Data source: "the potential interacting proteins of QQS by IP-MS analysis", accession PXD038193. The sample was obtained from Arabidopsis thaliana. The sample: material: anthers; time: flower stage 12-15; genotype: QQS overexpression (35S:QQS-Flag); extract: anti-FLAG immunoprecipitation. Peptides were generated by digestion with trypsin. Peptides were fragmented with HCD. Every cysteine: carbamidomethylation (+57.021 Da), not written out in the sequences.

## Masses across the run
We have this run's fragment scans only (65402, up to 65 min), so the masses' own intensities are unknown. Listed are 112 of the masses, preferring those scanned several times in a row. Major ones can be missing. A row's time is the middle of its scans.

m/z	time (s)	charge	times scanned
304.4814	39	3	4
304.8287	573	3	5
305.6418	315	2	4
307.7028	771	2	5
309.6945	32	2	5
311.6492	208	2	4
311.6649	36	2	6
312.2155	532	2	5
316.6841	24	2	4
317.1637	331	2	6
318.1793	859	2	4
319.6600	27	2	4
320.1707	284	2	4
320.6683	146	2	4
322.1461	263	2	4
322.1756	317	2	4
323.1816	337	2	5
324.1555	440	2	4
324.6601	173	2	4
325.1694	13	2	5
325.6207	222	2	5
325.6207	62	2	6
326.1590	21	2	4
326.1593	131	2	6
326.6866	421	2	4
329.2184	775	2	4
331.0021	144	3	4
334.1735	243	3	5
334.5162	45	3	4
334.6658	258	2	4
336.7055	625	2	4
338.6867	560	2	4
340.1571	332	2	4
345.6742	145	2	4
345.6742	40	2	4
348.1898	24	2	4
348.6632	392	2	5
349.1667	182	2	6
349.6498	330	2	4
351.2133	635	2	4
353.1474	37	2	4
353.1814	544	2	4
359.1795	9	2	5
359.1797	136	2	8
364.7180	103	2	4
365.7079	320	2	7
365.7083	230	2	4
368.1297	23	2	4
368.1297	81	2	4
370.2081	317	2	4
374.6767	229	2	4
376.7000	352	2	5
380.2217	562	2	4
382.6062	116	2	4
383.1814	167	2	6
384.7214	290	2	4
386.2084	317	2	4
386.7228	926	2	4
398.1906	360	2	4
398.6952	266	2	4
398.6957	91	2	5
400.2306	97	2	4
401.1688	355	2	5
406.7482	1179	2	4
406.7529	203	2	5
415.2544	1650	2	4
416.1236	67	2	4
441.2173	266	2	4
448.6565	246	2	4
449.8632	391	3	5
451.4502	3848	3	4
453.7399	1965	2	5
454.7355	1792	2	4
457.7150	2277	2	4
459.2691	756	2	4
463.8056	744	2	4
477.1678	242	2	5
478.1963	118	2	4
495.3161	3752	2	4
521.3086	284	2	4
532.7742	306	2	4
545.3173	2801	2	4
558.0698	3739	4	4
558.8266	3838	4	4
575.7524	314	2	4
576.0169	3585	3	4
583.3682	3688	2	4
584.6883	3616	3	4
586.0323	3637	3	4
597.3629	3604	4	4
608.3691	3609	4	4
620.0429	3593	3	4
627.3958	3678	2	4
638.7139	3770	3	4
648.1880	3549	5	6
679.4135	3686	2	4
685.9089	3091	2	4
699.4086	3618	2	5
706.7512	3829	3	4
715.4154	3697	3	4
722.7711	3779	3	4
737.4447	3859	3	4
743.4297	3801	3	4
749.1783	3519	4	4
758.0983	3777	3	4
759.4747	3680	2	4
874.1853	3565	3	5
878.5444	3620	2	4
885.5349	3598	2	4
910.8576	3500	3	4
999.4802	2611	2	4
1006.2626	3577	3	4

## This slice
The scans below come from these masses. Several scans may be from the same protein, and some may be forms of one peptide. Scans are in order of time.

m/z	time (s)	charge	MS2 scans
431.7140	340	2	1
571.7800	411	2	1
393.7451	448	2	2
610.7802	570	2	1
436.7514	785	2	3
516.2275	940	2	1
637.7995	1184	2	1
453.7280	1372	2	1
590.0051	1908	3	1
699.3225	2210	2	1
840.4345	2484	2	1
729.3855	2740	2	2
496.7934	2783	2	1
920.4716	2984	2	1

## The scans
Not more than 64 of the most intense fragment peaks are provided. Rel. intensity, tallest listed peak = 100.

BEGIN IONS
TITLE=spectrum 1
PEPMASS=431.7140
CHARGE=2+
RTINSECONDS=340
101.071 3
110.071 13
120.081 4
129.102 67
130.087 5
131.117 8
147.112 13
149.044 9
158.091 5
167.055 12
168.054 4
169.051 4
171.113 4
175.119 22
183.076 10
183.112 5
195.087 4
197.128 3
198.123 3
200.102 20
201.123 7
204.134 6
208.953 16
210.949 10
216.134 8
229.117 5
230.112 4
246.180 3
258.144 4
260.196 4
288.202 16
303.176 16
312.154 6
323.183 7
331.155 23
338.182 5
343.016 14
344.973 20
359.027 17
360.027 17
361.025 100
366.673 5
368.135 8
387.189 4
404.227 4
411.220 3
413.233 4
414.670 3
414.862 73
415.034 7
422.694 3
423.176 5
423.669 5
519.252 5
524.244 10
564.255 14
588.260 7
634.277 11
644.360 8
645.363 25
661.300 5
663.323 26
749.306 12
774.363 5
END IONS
Peptide call: AQVCTQR
Posterior probability: 0.98
Source protein: Proteasome subunit alpha type-1-A (PAF1, P34066) (or a close relative)
Explained peaks: 663.323 y5 | 175.119 y1 | 200.102 b2 | 303.176 y2 | 564.255 y4 | 183.076 b2-NH3 | 158.091 y1-NH3 | 404.227 y3 | 387.189 y6-H2O 2+ | 101.071 Q immonium

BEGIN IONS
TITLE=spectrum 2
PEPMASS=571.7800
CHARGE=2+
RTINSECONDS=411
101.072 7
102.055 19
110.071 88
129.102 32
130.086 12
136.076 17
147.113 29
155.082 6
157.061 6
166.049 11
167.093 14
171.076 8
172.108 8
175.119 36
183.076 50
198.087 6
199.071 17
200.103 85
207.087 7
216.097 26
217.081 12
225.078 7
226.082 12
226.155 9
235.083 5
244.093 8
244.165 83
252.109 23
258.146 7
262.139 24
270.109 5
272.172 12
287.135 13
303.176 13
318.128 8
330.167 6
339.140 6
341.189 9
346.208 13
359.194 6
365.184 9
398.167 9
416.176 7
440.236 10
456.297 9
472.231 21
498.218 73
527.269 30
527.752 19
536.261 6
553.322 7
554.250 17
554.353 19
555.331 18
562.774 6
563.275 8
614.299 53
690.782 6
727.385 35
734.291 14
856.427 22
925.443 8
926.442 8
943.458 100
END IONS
Peptide call: AQSELSSHQR
Posterior probability: 0.99
Source protein: Proteasome subunit alpha type-1-A (PAF1, P34066) (or a close relative)
Explained peaks: 943.458 y8 | 110.071 H immonium | 200.103 b2 | 614.299 y5 | 183.076 b2-NH3 | 175.119 y1 | 727.385 y6 | 527.269 y4 | 216.097 int(QS) | 856.427 y7 | 472.231 y8 2+ | 102.055 E immonium | 527.752 y9-NH3 2+ | 199.071 int(SE-H2O) | 287.135 b3 | 303.176 y2 | 217.081 int(SE) | 440.236 y3 | 398.167 b4-H2O | 563.275 precursor-H2O 2+ iso1 | 172.108 a2 | 926.442 y8-H2O iso1 | 925.443 y8-H2O | 101.072 Q immonium | 416.176 b4 | 562.774 precursor-H2O 2+ | 536.261 y9 2+ | 198.087 int(QS-H2O) | 330.167 int(SEL) | 270.109 b3-NH3

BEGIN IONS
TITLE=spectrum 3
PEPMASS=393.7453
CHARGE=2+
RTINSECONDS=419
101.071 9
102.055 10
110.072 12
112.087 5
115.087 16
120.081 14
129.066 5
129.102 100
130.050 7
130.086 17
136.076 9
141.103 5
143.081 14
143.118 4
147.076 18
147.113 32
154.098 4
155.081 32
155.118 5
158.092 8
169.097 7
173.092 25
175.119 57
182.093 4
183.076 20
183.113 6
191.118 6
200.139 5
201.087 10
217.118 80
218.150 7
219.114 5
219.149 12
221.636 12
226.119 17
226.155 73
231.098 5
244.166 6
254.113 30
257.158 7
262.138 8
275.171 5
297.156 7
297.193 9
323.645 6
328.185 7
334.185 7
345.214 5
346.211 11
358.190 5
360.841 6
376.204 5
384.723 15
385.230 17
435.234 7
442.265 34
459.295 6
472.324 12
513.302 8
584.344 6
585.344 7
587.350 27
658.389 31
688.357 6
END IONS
Peptide call: KADVVVR
Posterior probability: 0.95
Source protein: GDSL esterase/lipase At5g62930 (At5g62930, Q9FM04)
Explained peaks: 175.119 y1 | 658.389 y6 | 587.350 y5 | 385.230 precursor-NH3 2+ | 472.324 y4 | 513.302 b5 | 158.092 y1-NH3 | 297.156 b3-H2O | 257.158 b5 2+ | 183.113 b2-NH3 | 200.139 b2 | 112.087 R-NH3 immonium

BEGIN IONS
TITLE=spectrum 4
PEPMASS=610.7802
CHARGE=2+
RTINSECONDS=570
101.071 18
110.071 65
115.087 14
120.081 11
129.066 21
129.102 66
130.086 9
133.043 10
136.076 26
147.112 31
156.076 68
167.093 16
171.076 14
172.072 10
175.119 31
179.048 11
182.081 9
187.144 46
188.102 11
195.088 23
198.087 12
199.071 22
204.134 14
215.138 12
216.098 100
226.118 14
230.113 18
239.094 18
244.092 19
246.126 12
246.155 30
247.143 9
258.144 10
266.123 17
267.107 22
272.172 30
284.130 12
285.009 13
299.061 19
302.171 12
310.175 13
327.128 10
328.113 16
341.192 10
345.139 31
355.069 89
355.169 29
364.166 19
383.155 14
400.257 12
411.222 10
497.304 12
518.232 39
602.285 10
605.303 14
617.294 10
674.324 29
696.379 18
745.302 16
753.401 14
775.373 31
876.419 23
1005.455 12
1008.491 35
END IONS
Peptide call: TNETTGVYAQH
Posterior probability: 0.99
Source protein: GDSL esterase/lipase At5g62930 (At5g62930, Q9FM04)
Explained peaks: 216.098 b2 | 156.076 y1 | 110.071 H immonium | 518.232 y4 | 775.373 y7 | 345.139 b3 | 674.324 y6 | 355.169 y3 | 136.076 Y immonium | 876.419 y8 | 267.107 y2-NH3 | 199.071 b2-NH3 | 101.071 Q immonium | 266.123 y2-H2O | 328.113 b3-NH3 | 284.130 y2 | 198.087 b2-H2O | 1005.455 y9 | 188.102 a2 | 617.294 y5 | 258.144 int(TGV) | 327.128 b3-H2O

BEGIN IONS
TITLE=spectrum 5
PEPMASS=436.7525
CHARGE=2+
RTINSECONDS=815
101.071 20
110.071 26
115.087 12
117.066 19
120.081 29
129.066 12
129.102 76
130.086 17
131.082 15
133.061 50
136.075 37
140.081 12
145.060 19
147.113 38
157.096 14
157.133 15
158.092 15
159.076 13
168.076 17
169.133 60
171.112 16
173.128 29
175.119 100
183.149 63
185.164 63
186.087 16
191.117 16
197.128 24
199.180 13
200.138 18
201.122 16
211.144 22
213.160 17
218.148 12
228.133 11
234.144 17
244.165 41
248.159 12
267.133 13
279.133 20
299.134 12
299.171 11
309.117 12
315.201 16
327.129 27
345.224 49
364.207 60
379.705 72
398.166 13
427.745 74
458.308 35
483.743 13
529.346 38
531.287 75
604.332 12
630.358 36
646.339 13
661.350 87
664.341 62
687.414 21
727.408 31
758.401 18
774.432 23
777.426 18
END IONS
Peptide call: QGSAAIGLR
Posterior probability: 0.99
Source protein: Proteasome subunit alpha type-1-A (PAF1, P34066) (or a close relative)
Explained peaks: 175.119 y1 | 427.745 precursor-H2O 2+ | 364.207 y8-NH3 2+ | 345.224 y3 | 529.346 y5 | 458.308 y4 | 727.408 y8-NH3 | 327.129 b4-NH3 | 687.414 y7 | 101.071 a1 | 168.076 b2-H2O | 186.087 b2 | 158.092 a2 | 398.166 b5-NH3

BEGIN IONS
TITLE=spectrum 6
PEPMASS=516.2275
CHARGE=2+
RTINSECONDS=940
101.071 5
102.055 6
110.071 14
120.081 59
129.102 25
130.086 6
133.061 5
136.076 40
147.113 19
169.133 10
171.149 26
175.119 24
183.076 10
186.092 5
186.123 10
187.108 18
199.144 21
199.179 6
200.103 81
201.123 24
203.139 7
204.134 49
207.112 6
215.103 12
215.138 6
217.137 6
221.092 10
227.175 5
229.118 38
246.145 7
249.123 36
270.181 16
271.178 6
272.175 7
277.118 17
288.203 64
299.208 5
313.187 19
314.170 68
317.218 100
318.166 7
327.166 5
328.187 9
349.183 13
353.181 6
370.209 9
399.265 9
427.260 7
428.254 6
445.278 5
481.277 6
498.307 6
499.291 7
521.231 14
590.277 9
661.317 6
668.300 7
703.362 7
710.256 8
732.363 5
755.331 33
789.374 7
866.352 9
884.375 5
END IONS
Peptide call: FESFGDSSR
Posterior probability: 0.99
Source protein: Proteasome subunit alpha type-1-A (PAF1, P34066)
Explained peaks: 120.081 F immonium | 249.123 a2 | 755.331 y7 | 175.119 y1 | 277.118 b2 | 521.231 y5 | 349.183 y3 | 668.300 y6 | 102.055 E immonium | 884.375 y8

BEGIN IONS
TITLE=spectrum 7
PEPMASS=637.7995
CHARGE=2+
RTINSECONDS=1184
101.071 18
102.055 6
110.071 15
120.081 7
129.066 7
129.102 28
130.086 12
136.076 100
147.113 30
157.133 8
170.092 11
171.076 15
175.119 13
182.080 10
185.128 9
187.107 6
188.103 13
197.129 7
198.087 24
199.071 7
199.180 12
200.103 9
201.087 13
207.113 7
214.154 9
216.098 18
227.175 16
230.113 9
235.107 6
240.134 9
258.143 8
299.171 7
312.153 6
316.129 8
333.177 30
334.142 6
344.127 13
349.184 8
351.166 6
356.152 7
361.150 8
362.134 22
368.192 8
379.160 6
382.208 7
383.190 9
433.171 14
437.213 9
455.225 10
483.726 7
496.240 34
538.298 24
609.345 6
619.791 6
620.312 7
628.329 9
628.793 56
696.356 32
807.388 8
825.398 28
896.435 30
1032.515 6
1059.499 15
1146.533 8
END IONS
Peptide call: QSYAESIYGEK
Posterior probability: 0.99
Source protein: GDSL esterase/lipase At5g62930 (At5g62930, Q9FM04)
Explained peaks: 136.076 Y immonium | 628.793 precursor-H2O 2+ | 496.240 y4 | 696.356 y6 | 896.435 y8 | 147.113 y1 | 333.177 y3 | 825.398 y7 | 129.102 y1-H2O | 198.087 b2-H2O | 362.134 b3-NH3 | 216.098 b2 | 101.071 a1 | 1059.499 y9 | 433.171 b4-NH3 | 201.087 int(AE) | 188.103 a2 | 130.086 y1-NH3 | 361.150 b3-H2O | 807.388 y7-H2O | 258.143 y2-H2O | 1146.533 y10 | 199.071 b2-NH3 | 207.113 int(YA-CO) | 102.055 E immonium | 351.166 a3 | 379.160 b3 | 235.107 int(YA)

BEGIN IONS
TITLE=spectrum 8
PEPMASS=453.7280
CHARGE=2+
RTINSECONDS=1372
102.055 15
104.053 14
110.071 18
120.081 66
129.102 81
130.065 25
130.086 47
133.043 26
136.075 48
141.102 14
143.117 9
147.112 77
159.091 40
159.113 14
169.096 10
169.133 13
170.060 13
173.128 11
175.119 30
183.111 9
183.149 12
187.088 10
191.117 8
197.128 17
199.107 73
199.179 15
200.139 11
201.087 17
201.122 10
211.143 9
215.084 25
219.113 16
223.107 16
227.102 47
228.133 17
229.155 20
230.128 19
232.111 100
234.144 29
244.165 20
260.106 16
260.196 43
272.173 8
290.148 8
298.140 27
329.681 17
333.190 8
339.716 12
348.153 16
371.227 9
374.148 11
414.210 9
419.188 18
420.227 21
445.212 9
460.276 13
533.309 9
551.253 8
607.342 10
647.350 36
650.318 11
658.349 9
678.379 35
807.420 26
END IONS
Peptide call: CVNLWSK
Posterior probability: 0.99
Source protein: GDSL esterase/lipase At5g62930 (At5g62930, Q9FM04)
Explained peaks: 232.111 a2 | 129.102 y1-H2O | 147.112 y1 | 130.086 y1-NH3 | 159.091 W immonium | 647.350 y5 | 234.144 y2 | 133.043 a1 | 420.227 y3 | 260.106 b2 | 374.148 b3 | 533.309 y4 | 414.210 int(NLW) | 445.212 precursor-NH3 2+

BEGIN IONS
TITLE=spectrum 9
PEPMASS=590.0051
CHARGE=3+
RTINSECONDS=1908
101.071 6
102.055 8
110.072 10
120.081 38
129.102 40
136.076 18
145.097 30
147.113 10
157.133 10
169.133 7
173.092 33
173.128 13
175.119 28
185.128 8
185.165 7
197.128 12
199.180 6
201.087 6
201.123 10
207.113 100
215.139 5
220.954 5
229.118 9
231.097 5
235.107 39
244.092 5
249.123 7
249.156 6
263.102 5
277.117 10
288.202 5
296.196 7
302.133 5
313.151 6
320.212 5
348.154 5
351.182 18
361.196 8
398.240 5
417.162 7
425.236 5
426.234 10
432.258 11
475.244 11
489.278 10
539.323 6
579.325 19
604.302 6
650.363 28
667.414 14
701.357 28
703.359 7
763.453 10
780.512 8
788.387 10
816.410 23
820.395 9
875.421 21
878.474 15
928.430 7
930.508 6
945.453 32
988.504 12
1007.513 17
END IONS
Peptide call: LKPTNIILSSPDNTVR
Posterior probability: 0.99
Source protein: Probable inactive receptor kinase At5g10020 (At5g10020, Q0WR59)
Explained peaks: 701.357 y6 | 175.119 y1 | 875.421 y8 | 351.182 y6 2+ | 667.414 b6 | 988.504 y9 | 788.387 y7 | 489.278 y4 | 604.302 y5

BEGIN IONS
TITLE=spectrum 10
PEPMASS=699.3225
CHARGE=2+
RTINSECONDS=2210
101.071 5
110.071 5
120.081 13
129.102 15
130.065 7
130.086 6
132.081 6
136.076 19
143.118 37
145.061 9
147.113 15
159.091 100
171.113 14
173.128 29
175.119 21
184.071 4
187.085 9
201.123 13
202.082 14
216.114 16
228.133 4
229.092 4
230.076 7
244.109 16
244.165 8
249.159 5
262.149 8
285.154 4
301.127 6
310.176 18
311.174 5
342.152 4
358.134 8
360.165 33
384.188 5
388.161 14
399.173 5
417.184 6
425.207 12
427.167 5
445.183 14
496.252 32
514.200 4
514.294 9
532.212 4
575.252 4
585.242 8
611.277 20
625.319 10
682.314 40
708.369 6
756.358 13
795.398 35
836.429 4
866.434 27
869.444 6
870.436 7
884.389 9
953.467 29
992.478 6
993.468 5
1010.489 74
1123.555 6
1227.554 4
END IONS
Peptide call: SGGWGSALADAYSR
Posterior probability: 0.99
Source protein: GDSL esterase/lipase At5g62930 (At5g62930, Q9FM04)
Explained peaks: 159.091 W immonium | 1010.489 y10 | 682.314 y6 | 795.398 y7 | 360.165 a4 | 496.252 y4 | 953.467 y9 | 866.434 y8 | 175.119 y1 | 611.277 y5 | 136.076 Y immonium | 244.109 int(GW) | 216.114 int(GW-CO) | 202.082 b3 | 445.183 b5 | 388.161 b4 | 145.061 b2 | 884.389 b10-H2O | 585.242 b7-H2O | 262.149 y2 | 301.127 int(GGW) | 992.478 y10-H2O | 993.468 y10-NH3 | 427.167 b5-H2O | 514.200 b6-H2O | 184.071 b3-H2O | 532.212 b6

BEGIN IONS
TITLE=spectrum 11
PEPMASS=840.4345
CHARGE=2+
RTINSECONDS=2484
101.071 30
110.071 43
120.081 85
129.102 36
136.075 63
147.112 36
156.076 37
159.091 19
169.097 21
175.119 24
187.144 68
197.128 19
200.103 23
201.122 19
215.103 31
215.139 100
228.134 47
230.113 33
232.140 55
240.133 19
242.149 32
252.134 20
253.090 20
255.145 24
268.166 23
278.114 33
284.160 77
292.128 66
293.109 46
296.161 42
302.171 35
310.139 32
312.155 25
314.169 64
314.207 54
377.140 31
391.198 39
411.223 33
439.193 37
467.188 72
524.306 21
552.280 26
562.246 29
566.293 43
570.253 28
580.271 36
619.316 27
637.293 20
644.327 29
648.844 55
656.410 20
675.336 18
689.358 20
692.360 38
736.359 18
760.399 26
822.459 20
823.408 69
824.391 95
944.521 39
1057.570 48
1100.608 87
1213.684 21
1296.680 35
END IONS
Peptide call: VDDHIGVAIAGLTADGR
Posterior probability: 0.90
Source protein: Proteasome subunit alpha type-1-A (PAF1, P34066) (or a close relative)
Explained peaks: 1100.608 y12 | 467.188 b4 | 232.140 y2 | 110.071 H immonium | 944.521 y10 | 439.193 a4 | 580.271 b5 | 215.103 b2 | 760.399 y8 | 552.280 a5 | 175.119 y1 | 1213.684 y13 | 689.358 y7 | 637.293 b6 | 736.359 b7

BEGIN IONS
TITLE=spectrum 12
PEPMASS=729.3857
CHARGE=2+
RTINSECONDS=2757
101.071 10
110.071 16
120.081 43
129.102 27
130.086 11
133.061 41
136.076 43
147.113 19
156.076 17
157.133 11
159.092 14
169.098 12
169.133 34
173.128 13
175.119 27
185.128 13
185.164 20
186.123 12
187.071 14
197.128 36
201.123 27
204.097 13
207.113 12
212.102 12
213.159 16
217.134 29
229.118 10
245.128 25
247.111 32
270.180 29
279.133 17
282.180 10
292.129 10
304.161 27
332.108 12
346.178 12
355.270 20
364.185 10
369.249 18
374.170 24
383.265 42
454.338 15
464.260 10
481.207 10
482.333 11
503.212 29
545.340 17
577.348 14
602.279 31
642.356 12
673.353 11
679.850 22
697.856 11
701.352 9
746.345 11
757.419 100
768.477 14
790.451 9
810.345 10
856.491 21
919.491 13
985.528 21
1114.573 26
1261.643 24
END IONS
Peptide call: VPFEEVPDLVASR
Posterior probability: 0.99
Source protein: Probable DNA primase large subunit (At1g67320, Q84WJ2)
Explained peaks: 757.419 y7 | 120.081 F immonium | 197.128 b2 | 169.133 a2 | 602.279 b5 | 503.212 int(PFEE) | 175.119 y1 | 1114.573 y10 | 1261.643 y11 | 374.170 int(PFE) | 679.850 y12 2+ | 856.491 y8 | 985.528 y9 | 545.340 y5 | 642.356 y6-H2O | 673.353 a6 | 701.352 b6

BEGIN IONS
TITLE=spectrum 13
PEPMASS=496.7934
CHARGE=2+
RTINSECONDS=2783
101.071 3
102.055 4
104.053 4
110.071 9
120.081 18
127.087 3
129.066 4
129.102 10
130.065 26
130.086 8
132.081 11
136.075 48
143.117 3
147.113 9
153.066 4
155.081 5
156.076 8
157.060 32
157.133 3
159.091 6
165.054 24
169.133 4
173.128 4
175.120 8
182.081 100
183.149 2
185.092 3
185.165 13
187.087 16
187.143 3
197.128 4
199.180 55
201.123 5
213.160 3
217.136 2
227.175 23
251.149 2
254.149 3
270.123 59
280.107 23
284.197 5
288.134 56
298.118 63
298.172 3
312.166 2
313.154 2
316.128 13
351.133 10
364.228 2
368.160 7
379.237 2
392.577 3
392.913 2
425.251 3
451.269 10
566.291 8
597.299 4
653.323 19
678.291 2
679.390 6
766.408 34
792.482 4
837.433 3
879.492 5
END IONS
Peptide call: LLLSDYLR
Posterior probability: 0.99
Source protein: Probable inactive receptor kinase At5g10020 (At5g10020, Q0WR59)
Explained peaks: 199.180 a2 | 136.075 Y immonium | 766.408 y6 | 227.175 b2 | 653.323 y5 | 451.269 y3 | 175.120 y1 | 566.291 y4 | 879.492 y7

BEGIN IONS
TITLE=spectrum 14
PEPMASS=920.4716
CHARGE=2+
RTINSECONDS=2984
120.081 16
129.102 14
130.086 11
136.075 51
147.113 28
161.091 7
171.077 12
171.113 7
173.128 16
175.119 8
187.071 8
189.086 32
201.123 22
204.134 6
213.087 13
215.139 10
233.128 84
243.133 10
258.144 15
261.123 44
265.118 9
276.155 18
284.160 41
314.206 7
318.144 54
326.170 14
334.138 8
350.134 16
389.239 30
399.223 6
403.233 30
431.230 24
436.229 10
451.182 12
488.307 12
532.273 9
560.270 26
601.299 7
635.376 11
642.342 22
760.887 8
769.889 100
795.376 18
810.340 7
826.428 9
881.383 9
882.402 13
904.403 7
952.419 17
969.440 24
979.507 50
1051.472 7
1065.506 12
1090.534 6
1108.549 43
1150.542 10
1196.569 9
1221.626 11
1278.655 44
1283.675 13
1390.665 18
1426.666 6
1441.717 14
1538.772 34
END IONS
Peptide call: TSIPYGLEGGTEFVLEK
Posterior probability: 0.99
Source protein: Jacalin-related lectin 35 (JAL35, O04309)
Explained peaks: 769.889 y14 2+ | 233.128 int(PY-CO) | 318.144 int(PYG) | 136.075 Y immonium | 979.507 y9 | 261.123 int(PY) | 1278.655 y12 | 1108.549 y10 | 284.160 b3-H2O | 1538.772 y14 | 189.086 b2 | 389.239 y3 | 147.113 y1 | 560.270 int(PYGLE) | 431.230 int(IPYG) | 201.123 int(SI) | 276.155 y2 | 120.081 F immonium | 173.128 int(SI-CO) | 258.144 y2-H2O | 129.102 y1-H2O | 1441.717 y13 | 488.307 y4 | 171.077 b2-H2O | 635.376 y5 | 1221.626 y11 | 130.086 y1-NH3 | 243.133 int(LE) | 215.139 int(LE-CO) | 826.428 y15 2+ | 760.887 y14-H2O 2+ | 187.071 int(EG) | 161.091 a2 | 171.113 int(GL) | 601.299 b6-H2O | 1090.534 y10-H2O | 399.223 b4

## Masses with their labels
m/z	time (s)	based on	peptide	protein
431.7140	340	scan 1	AQVCTQR	PAF1 (or a close relative)
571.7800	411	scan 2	AQSELSSHQR	PAF1 (or a close relative)
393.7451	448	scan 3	KADVVVR	At5g62930
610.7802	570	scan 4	TNETTGVYAQH	At5g62930
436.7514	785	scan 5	QGSAAIGLR	PAF1 (or a close relative)
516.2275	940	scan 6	FESFGDSSR	PAF1
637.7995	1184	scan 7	QSYAESIYGEK	At5g62930
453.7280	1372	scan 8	CVNLWSK	At5g62930
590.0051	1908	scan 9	LKPTNIILSSPDNTVR	At5g10020
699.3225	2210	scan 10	SGGWGSALADAYSR	At5g62930
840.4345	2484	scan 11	VDDHIGVAIAGLTADGR	PAF1 (or a close relative)
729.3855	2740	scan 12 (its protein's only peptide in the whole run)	VPFEEVPDLVASR	At1g67320 (rests on one peptide)
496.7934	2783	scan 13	LLLSDYLR	At5g10020
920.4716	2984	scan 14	TSIPYGLEGGTEFVLEK	JAL35

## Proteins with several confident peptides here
- Scans 1, 2, 5, 6 and 11: 5 peptides of Proteasome subunit alpha type-1-A (PAF1, P34066). These scans cover residues 31-39, 52-61, 66-82, 116-122 and 176-184 of its 278 residues. 4 of the peptides could also come from a close relative.
- Scans 3, 4, 7, 8 and 10: 5 peptides of GDSL esterase/lipase At5g62930 (At5g62930, Q9FM04). These scans cover residues 19-39, 128-138, 146-156 and 168-174 of its 242 residues.
- Scans 9 and 13: 2 peptides of Probable inactive receptor kinase At5g10020 (At5g10020, Q0WR59). These scans cover residues 840-847 and 895-910 of its 1048 residues.